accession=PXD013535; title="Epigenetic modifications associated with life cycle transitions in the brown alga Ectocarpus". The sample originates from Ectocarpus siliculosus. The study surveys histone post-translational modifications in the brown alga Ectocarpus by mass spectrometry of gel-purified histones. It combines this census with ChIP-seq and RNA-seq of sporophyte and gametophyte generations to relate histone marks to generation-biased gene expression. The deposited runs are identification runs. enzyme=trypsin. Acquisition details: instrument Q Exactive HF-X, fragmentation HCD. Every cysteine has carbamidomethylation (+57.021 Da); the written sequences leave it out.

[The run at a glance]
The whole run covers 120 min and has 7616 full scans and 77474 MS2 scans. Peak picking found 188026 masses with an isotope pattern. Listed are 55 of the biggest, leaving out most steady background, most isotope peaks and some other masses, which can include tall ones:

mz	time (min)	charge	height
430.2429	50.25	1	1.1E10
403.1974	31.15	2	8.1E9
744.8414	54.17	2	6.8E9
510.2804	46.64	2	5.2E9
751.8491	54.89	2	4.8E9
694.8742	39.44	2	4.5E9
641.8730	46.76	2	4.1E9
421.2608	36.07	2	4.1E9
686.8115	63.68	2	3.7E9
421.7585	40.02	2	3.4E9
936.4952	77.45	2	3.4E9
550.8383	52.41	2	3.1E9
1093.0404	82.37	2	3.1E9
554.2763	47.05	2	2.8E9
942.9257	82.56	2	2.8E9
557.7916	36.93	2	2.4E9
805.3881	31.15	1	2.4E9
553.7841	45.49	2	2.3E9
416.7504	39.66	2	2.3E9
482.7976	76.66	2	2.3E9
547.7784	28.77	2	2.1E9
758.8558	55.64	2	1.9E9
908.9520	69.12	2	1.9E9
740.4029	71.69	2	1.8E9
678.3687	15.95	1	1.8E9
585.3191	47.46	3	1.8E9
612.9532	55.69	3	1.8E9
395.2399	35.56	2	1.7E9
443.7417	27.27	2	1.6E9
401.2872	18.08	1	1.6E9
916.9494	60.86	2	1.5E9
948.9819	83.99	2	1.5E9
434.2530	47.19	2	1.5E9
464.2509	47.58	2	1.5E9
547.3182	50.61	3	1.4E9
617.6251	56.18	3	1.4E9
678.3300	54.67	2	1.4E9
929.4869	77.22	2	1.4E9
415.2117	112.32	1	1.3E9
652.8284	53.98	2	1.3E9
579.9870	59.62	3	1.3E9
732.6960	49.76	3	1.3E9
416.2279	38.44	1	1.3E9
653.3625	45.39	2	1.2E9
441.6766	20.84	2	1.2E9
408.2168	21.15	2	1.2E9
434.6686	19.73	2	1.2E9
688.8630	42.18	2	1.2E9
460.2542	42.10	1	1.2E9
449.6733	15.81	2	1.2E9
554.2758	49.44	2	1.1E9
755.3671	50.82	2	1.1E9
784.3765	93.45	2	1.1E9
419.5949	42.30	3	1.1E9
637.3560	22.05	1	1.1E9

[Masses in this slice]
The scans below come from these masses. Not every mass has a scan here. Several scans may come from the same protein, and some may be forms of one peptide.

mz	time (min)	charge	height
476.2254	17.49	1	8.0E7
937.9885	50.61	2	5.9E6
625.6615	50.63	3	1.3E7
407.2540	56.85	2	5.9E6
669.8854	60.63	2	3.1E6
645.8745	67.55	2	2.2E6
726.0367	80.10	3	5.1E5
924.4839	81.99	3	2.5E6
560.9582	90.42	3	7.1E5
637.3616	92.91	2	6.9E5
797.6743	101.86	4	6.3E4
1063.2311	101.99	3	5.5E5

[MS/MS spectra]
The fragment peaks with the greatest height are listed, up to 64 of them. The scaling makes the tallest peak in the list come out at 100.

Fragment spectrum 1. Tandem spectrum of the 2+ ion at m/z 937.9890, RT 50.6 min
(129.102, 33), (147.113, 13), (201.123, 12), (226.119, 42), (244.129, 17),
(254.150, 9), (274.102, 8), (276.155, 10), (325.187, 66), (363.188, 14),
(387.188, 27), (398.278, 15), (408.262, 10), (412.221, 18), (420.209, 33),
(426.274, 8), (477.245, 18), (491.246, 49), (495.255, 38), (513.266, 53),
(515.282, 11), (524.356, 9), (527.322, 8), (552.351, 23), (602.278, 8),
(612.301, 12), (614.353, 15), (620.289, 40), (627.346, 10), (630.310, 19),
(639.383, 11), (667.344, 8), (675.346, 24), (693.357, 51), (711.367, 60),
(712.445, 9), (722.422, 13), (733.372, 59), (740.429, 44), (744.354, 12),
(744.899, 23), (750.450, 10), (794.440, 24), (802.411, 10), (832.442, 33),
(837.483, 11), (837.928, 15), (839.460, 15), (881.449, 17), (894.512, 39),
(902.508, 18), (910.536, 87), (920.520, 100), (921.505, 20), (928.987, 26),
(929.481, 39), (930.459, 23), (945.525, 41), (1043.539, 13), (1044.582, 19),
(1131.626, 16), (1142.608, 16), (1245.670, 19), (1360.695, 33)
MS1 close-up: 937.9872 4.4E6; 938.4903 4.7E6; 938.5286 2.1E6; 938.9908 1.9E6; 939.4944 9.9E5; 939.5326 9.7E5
Marked peaks:
y1+ +K: 147.113
y2+ +E: 276.155
y3+ +S: 363.188
y4+ +G: 420.209
y5+ +A: 491.246
y6+ +E: 620.289
y7+ +L: 733.372
y8+ +V: 832.442
y9+ +L: 945.525
y11+ +SV: 1131.626
y12+ +N: 1245.670
y13+ +D: 1360.695
y14++ +K: 744.899
y15++ +D: 802.411
y16++ +A: 837.928
y17++ +S: 881.449
b2+ +LS: 201.123
b4+ +AD: 387.188
b5+ +K: 515.282
b6+ +D: 630.310
b7+ +N: 744.354
b9+ +SV: 930.459
b10+ +L: 1043.539
b11+ +V: 1142.608
y1-H2O+: 129.102
y6-H2O+: 602.278
b3-H2O+: 254.150
b6-H2O+: 612.301
b10-H2O++: 513.266
parent-H2O++: 928.987
parent-NH3++: 929.481
int(DK): 244.129
int(SAD): 274.102
Sequences that fit: {"LSADKDNSVLVLEAGSEK": "almost certain, 99%"}

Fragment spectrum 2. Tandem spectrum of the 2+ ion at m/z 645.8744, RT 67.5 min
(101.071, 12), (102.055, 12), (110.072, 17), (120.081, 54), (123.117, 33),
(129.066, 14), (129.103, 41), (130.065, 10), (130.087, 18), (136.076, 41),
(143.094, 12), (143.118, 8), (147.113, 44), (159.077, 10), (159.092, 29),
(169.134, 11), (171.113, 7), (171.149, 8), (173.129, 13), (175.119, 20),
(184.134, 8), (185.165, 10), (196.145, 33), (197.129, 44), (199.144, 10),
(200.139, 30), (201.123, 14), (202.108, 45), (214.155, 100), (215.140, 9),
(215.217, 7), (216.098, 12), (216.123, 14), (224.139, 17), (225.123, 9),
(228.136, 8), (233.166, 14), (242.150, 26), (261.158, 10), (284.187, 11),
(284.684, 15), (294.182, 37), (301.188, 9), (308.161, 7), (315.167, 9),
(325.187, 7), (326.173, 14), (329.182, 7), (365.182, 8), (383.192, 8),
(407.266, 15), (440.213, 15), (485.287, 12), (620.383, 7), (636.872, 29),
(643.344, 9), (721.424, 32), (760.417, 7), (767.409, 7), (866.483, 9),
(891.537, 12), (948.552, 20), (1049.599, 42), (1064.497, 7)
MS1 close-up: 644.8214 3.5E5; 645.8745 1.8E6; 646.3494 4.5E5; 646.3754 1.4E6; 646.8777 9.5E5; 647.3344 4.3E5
Marked peaks:
y1+ +K: 147.113
y2+ +F: 294.182
y3+ +I: 407.266
y5+ +NV: 620.383
y6+ +T: 721.424
y8+ +GI: 891.537
y9+ +G: 948.552
y10+ +T: 1049.599
b2+ +QI: 242.150
y1-H2O+: 129.103
y1-NH3+: 130.087
b2-H2O+: 224.139
b2-NH3+: 225.123
b3-H2O+: 325.187
b3-NH3+: 326.173
b4-NH3+: 383.192
b5-NH3+: 440.213
b8-H2O+: 767.409
a1+: 101.071
a2+: 214.155
parent-H2O++: 636.872
int(GI-CO): 143.118
int(TG): 159.077
int(GI): 171.113
int(IT-H2O): 197.129
int(IT): 215.140
int(TN): 216.098
int(GGI): 228.136
int(IF-CO): 233.166
int(IF): 261.158
int(TNV): 315.167
int(ITN): 329.182
Imm-F: 120.081
Sequences that fit: {"QITGGITNVIFK": "almost certain, 99%"}

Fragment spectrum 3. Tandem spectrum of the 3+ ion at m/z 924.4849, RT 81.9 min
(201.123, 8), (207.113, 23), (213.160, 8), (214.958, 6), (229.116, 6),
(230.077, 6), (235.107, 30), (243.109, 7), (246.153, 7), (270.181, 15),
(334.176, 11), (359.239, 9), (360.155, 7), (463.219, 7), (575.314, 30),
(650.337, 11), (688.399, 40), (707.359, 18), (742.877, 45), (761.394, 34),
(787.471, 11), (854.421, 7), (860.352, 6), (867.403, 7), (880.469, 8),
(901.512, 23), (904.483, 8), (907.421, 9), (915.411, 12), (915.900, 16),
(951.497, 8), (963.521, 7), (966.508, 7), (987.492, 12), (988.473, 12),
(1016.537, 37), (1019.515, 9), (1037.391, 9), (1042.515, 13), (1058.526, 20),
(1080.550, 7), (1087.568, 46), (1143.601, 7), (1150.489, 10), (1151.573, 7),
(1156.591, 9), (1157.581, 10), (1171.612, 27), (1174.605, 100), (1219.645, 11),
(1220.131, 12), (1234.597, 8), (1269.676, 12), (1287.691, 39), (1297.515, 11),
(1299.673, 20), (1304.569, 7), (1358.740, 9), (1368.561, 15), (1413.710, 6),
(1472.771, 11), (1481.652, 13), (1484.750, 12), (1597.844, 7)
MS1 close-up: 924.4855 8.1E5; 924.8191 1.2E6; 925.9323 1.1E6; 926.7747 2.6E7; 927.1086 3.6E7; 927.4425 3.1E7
Marked peaks:
y2+ +AR: 246.153
y3+ +L: 359.239
y5+ +SE: 575.314
y6+ +I: 688.399
y7+ +V: 787.471
y8+ +N: 901.512
y9+ +D: 1016.537
y10+ +A: 1087.568
y11+ +S: 1174.605
y12+ +L: 1287.691
y13+ +A: 1358.740
y14+ +N: 1472.771
y23++: 1219.645
b2+ +AY: 235.107
b3+ +V: 334.176
b4+ +E: 463.219
b7+ +AAR: 761.394
b9+ +PE: 987.492
b10+ +A: 1058.526
b11+ +L: 1171.612
b12+ +Q: 1299.673
b12++: 650.337
b13+ +N: 1413.710
b13++: 707.359
b14+ +A: 1484.750
b14++: 742.877
b15+ +L: 1597.844
b20++: 1042.515
y11-H2O+: 1156.591
y11-NH3+: 1157.581
y12-H2O+: 1269.676
a2+: 207.113
int(LS): 201.123
int(VI): 213.160
int(VE): 229.116
int(DN): 230.077
int(QN): 243.109
Sequences that fit: {"AYVEAARPEALQNALSADNVISELAR": "almost certain, 99%"}

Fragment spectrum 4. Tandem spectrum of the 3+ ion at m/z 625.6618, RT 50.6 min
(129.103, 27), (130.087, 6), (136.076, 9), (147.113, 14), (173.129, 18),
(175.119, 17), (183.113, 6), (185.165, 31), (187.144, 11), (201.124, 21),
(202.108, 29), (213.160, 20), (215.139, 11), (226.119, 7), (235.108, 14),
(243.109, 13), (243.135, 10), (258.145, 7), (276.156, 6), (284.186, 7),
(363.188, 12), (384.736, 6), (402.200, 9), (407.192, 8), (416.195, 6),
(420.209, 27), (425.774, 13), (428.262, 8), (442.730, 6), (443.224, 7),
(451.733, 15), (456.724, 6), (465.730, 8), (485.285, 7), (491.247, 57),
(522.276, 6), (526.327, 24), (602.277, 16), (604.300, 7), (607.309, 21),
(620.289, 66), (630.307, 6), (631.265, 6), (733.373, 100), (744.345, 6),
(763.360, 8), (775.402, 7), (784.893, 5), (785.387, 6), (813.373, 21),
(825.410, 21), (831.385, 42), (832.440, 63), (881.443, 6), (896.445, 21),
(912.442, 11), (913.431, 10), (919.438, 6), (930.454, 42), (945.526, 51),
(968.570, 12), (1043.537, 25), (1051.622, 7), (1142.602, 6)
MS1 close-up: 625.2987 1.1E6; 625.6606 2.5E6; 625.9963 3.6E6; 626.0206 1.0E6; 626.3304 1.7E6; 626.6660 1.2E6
The same neutral mass as scan 1, in a different charge state and at about the same time. Recurring here: that scan's y3+, y4+, y5+, y6+, y7+, y8+, y9+ and y17++.
Marked peaks:
y1+ +K: 147.113
y2+ +E: 276.156
y3+ +S: 363.188
y4+ +G: 420.209
y5+ +A: 491.247
y6+ +E: 620.289
y7+ +L: 733.373
y8+ +V: 832.440
y9+ +L: 945.526
y17++: 881.443
b2+ +LS: 201.124
b5++ +ADK: 258.145
b6+ +D: 630.307
b8+ +NS: 831.385
b8++: 416.195
b9+ +V: 930.454
b9++: 465.730
b10+ +L: 1043.537
b10++: 522.276
b11+ +V: 1142.602
y1-H2O+: 129.103
y1-NH3+: 130.087
y4-H2O+: 402.200
y6-H2O+: 602.277
b2-H2O+: 183.113
b8-H2O+: 813.373
b8-H2O++: 407.192
b9-H2O+: 912.442
b9-NH3+: 913.431
b9-H2O++: 456.724
a2+: 173.129
int(VL-CO): 185.165
int(VL): 213.160
int(LE-CO): 215.139
int(LE): 243.135
Sequences that fit: {"LSADKDNSVLVLEAGSEK": "almost certain, 99%"}

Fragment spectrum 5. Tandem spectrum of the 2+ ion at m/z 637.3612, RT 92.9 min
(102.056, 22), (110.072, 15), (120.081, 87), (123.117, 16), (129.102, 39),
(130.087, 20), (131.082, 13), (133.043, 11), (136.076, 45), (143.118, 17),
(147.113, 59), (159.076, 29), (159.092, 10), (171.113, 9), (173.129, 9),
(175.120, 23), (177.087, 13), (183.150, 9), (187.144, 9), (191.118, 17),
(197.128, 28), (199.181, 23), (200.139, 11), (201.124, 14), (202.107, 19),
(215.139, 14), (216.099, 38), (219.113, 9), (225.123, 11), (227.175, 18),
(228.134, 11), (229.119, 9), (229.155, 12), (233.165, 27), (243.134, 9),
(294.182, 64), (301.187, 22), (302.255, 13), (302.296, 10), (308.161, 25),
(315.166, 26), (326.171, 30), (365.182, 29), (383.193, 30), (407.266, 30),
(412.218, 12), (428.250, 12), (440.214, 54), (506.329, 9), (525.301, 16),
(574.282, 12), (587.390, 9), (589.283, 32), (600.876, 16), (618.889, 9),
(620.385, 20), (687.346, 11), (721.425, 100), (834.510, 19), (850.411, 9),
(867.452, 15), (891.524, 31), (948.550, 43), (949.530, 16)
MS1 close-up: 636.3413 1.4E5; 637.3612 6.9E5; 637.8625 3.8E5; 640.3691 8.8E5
Against scan 2, the neutral mass is about 17.03 Da lighter. Shared peaks include that scan's y1+, y2+, y3+, y5+, y6+, y8+ and y9+. Moved by the same mass: scan 2's b2+ to 225.123.
Marked peaks:
y1+ +K: 147.113
y2+ +F: 294.182
y3+ +I: 407.266
y4+ +V: 506.329
y5+ +N: 620.385
y6+ +T: 721.425
y7+ +I: 834.510
y8+ +G: 891.524
y9+ +G: 948.550
y10++ +T: 525.301
b2+ +[Gln->pyro-Glu]-QI: 225.123
b3+ +T: 326.171
b4+ +G: 383.193
b5+ +G: 440.214
b9+: 867.452
y1-H2O+: 129.102
y1-NH3+: 130.087
b3-H2O+: 308.161
b4-H2O+: 365.182
a2+: 197.128
a5+: 412.218
int(TG-CO): 131.082
int(GI-CO): 143.118
int(TG): 159.076
int(GI): 171.113
int(IT-CO): 187.144
int(IT): 215.139
int(TN): 216.099
int(GGI): 228.134
int(TNV): 315.166
int(ITNV): 428.250
Imm-F: 120.081
Sequences that fit: {"[Gln->pyro-Glu]-QITGGITNVIFK": "almost certain, 99%"}

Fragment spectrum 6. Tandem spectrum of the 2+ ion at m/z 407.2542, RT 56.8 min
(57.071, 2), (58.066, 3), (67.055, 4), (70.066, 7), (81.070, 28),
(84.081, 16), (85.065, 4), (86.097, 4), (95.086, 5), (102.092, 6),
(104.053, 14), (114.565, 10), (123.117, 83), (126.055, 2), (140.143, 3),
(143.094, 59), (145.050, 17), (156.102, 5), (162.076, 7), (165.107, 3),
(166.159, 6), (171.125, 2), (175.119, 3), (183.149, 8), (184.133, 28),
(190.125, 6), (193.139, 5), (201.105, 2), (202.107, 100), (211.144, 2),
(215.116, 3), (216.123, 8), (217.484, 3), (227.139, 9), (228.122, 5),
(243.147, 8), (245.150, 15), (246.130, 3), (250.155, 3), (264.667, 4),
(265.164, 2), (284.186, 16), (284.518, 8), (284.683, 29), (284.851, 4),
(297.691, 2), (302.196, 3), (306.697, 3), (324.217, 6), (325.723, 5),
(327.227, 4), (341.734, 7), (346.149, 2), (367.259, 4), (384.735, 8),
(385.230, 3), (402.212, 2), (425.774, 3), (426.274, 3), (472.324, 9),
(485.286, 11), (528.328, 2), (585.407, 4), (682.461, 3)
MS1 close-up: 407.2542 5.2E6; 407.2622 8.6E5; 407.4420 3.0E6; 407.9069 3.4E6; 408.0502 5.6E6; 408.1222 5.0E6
Marked peaks:
y1+ +R: 175.119
y4+ +AIL: 472.324
y5+ +I: 585.407
y6+ +P: 682.461
y6++: 341.734
a2+: 201.105
Imm-P: 70.066
Imm-L/I: 86.097
Imm-M: 104.053
Sequences that fit: {"MPIAILR": "highly likely, 90%"}

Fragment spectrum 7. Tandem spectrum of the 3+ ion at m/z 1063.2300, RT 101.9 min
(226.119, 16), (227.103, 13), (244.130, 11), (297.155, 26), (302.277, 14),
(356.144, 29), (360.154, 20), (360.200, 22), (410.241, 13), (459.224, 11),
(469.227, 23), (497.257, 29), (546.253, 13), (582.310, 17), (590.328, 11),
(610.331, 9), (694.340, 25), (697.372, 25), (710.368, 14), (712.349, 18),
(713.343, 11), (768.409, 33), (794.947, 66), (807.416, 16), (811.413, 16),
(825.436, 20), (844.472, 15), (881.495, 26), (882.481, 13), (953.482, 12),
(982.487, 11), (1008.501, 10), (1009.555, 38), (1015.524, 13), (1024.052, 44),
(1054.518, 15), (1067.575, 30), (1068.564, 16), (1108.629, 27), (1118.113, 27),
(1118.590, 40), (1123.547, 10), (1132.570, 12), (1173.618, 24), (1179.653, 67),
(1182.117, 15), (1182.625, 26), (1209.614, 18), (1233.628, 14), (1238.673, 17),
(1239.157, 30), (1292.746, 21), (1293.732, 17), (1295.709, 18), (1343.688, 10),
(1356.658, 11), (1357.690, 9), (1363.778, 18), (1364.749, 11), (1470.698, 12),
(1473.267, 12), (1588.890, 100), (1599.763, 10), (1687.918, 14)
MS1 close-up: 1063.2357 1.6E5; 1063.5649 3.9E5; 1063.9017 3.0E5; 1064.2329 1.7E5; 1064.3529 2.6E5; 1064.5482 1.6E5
Marked peaks:
y3+ +GQR: 360.200
y4+ +H: 497.257
y5+ +L: 610.331
y6+ +S: 697.372
y7+ +A: 768.409
y8+ +L: 881.495
y9+ +Q: 1009.555
y10+ +V: 1108.629
y11+ +A: 1179.653
y11++: 590.328
y12+ +I: 1292.746
y13+ +A: 1363.778
y15+ +PQ: 1588.890
y15++: 794.947
y16++ +V: 844.472
y19++ +PFD: 1024.052
y20++ +S: 1067.575
y21++ +T: 1118.113
y22++ +Q: 1182.117
y23++ +L: 1238.673
b3+ +AAT: 244.130
b7+: 712.349
b8+ +L: 825.436
b9+ +Q: 953.482
b15+: 1599.763
y22-NH3++: 1173.618
b3-H2O+: 226.119
b7-H2O+: 694.340
b8-H2O+: 807.416
b11-H2O+: 1123.547
int(PE): 227.103
int(PQA): 297.155
int(PEE): 356.144
int(PFD): 360.154
int(PQAI): 410.241
int(PFDV): 459.224
int(PEEL): 469.227
int(PEELL): 582.310
int(PEELLQ): 710.368
y22++ 13C: 1182.625
Sequences that fit: {"AATPEELLQTSPFDVPQAIAVQLASLHGQR": "almost certain, 99%"}

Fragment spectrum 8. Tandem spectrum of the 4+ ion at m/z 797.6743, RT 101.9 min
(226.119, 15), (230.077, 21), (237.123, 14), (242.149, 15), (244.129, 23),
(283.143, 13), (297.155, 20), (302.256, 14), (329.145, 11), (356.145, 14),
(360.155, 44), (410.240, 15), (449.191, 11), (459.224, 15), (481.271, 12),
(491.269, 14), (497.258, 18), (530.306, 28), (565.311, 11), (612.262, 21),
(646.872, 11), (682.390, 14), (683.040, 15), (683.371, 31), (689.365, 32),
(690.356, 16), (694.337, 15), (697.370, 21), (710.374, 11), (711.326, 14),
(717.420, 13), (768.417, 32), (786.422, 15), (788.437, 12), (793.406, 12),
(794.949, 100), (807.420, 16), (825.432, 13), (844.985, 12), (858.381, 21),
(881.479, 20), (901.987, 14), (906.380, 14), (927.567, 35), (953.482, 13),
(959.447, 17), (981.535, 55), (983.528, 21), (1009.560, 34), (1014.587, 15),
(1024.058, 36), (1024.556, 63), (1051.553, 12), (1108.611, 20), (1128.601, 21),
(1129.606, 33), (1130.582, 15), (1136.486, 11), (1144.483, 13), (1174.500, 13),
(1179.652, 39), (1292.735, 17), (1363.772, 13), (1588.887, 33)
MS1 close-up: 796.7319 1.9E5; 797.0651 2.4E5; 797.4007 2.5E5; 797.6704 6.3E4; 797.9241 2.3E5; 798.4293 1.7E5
The same neutral mass as scan 7, in a different charge state and at about the same time. Recurring here: that scan's y9+, y10+, y11+, y12+, y13+, y15+, y15++ and y19++.
Marked peaks:
y4+: 497.258
y6+ +SL: 697.370
y7+ +A: 768.417
y8+ +L: 881.479
y9+ +Q: 1009.560
y10+ +V: 1108.611
y11+ +A: 1179.652
y12+ +I: 1292.735
y12++: 646.872
y13+ +A: 1363.772
y13++: 682.390
y15+ +PQ: 1588.887
y15++: 794.949
y15+++: 530.306
y17++ +DV: 901.987
y19++ +PF: 1024.058
y19+++: 683.040
b3+ +AAT: 244.129
b8+: 825.432
b9+ +Q: 953.482
y15-NH3++: 786.422
b3-H2O+: 226.119
b7-H2O+: 694.337
b8-H2O+: 807.420
parent-NH3++++: 793.406
int(LQ): 242.149
int(PQA): 297.155
int(PEE): 356.145
int(PFD): 360.155
int(PQAI): 410.240
int(PFDV): 459.224
int(PQAIA): 481.271
int(PEELLQ): 710.374
y19+++ 13C: 683.371
y19++ 13C: 1024.556
Sequences that fit: {"AATPEELLQTSPFDVPQAIAVQLASLHGQR": "almost certain, 99%"}

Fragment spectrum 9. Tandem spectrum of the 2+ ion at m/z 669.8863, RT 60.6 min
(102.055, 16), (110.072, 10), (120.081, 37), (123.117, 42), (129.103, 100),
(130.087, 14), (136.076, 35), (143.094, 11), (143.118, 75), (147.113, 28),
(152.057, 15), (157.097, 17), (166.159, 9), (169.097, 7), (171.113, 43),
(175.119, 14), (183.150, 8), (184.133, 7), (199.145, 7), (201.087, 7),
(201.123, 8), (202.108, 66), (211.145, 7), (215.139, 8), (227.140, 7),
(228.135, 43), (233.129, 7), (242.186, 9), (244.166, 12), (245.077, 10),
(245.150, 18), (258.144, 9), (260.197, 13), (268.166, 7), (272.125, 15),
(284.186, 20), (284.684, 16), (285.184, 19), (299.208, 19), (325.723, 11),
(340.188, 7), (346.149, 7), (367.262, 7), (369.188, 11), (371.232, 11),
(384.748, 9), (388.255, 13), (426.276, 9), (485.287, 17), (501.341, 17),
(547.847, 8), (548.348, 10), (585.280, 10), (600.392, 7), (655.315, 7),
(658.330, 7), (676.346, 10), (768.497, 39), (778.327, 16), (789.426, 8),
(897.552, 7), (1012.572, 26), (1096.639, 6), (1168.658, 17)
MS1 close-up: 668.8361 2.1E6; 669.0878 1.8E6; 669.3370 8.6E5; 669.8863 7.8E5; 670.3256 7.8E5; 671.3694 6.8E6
Marked peaks:
y1+ +K: 147.113
y3+ +LQ: 388.255
y4+ +L: 501.341
y7+ +PAV: 768.497
y7++: 384.748
y8+ +E: 897.552
y9+ +D: 1012.572
y11+ +GV: 1168.658
b2+ +AV: 171.113
b3+ +G: 228.135
y1-H2O+: 129.103
y1-NH3+: 130.087
y2-NH3+: 258.144
y3-NH3+: 371.232
a2+: 143.118
int(PAV): 268.166
int(GVD): 272.125
Imm-E: 102.055
Sequences that fit: {"AVGVDEPAVLLQK": "almost certain, 98%"}

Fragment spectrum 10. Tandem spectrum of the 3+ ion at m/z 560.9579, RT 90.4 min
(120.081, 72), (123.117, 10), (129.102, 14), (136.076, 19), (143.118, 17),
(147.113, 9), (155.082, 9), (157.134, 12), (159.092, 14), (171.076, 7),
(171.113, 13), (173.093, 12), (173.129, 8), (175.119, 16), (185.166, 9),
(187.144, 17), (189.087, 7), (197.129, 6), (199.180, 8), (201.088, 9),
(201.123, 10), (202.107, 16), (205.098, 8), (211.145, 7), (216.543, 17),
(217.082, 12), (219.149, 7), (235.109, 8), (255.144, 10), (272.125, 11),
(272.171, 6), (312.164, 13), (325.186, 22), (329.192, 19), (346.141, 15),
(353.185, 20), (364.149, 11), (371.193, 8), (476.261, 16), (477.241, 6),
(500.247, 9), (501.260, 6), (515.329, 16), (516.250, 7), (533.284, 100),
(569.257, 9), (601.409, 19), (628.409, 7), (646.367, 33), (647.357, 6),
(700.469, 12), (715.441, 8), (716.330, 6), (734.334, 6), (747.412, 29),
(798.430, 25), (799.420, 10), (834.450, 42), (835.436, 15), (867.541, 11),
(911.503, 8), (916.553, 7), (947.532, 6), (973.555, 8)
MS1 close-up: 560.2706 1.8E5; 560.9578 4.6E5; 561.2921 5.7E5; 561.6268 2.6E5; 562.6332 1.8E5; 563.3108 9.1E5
Marked peaks:
y1+ +R: 175.119
y2+ +P: 272.171
y3+ +G: 329.192
y4+ +F: 476.261
y5+ +G: 533.284
y6+ +L: 646.367
y7+ +T: 747.412
y8+ +S: 834.450
y9+ +L: 947.532
b2+ +EA: 201.088
b3+ +A: 272.125
b4+ +V: 371.193
b7+ +FSE: 734.334
y2-NH3+: 255.144
y3-NH3+: 312.164
y5-NH3+: 516.250
b4-H2O+: 353.185
b5-H2O+: 500.247
b7-H2O+: 716.330
a2+: 173.093
int(AV-CO): 143.118
int(GP): 155.082
int(ST-H2O): 171.076
int(AV): 171.113
int(LS-CO): 173.129
int(ST): 189.087
int(LS): 201.123
int(GF): 205.098
int(SE): 217.082
int(FS): 235.109
int(FSE-H2O): 346.141
int(FSE): 364.149
Imm-F: 120.081
Sequences that fit: {"EAAVFSELSTLGFGPR": "almost certain, 99%"}

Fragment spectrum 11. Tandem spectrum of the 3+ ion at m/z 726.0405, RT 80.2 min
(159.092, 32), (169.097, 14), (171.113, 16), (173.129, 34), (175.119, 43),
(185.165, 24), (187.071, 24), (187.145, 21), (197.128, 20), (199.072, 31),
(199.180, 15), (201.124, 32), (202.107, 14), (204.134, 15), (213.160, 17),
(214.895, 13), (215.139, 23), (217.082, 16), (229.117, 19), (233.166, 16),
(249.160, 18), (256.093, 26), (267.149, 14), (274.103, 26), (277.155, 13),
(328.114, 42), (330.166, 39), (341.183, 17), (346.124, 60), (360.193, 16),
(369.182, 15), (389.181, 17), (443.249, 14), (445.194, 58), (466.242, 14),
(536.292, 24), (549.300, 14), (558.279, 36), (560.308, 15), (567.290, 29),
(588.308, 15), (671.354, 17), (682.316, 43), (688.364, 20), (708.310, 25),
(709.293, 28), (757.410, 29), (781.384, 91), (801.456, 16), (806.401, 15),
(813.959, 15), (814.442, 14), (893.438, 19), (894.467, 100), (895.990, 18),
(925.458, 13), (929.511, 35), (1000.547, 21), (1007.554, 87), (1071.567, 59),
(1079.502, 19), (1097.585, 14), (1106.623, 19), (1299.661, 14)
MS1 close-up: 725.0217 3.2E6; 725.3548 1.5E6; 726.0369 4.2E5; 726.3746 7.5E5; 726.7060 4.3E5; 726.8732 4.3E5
Marked peaks:
y2+ +GK: 204.134
y5+ +EQV: 560.308
y6+ +Q: 688.364
y7+ +L: 801.456
y9+ +GA: 929.511
y10+ +A: 1000.547
y11+ +P: 1097.585
y11++: 549.300
b6+: 806.401
b7+ +S: 893.438
b8+ +W: 1079.502
a2+: 267.149
Imm-W: 159.092
Sequences that fit: {"FFFNHLSWPAGALQEQVGK": "highly likely, 90%"}

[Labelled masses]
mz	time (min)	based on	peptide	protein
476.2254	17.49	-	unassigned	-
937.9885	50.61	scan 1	LSADKDNSVLVLEAGSEK	Glucose-methanol-choline oxidoreductase N-terminal domain-containing protein (D7FW40)
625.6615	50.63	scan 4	LSADKDNSVLVLEAGSEK	Glucose-methanol-choline oxidoreductase N-terminal domain-containing protein (D7FW40)
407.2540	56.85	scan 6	MPIAILR	Glucose-methanol-choline oxidoreductase N-terminal domain-containing protein (D7FW40)
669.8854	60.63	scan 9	AVGVDEPAVLLQK	ethanolamine kinase (D7G1J0)
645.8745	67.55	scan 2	QITGGITNVIFK	ethanolamine kinase (D7G1J0)
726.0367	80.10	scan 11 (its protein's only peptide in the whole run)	FFFNHLSWPAGALQEQVGK	Uncharacterized protein (D7FZK6) (rests on one peptide)
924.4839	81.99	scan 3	AYVEAARPEALQNALSADNVISELAR	ethanolamine kinase (D7G1J0)
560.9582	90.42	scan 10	EAAVFSELSTLGFGPR	ethanolamine kinase (D7G1J0)
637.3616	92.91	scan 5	[Gln->pyro-Glu]-QITGGITNVIFK	ethanolamine kinase (D7G1J0)
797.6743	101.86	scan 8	AATPEELLQTSPFDVPQAIAVQLASLHGQR	ethanolamine kinase (D7G1J0)
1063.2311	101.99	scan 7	AATPEELLQTSPFDVPQAIAVQLASLHGQR	ethanolamine kinase (D7G1J0)

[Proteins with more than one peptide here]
- Scans 1, 4 and 6: 2 peptides of Glucose-methanol-choline oxidoreductase N-terminal domain-containing protein (Esi_0003_0214, D7FW40). These scans cover residues 79-96 and 104-110 of its 598 residues.
- Scans 2, 3, 5, 7, 8, 9 and 10: 5 peptides of ethanolamine kinase (Esi_0045_0077, D7G1J0). These scans cover residues 63-75, 100-111, 139-154, 172-201 and 354-379 of its 430 residues.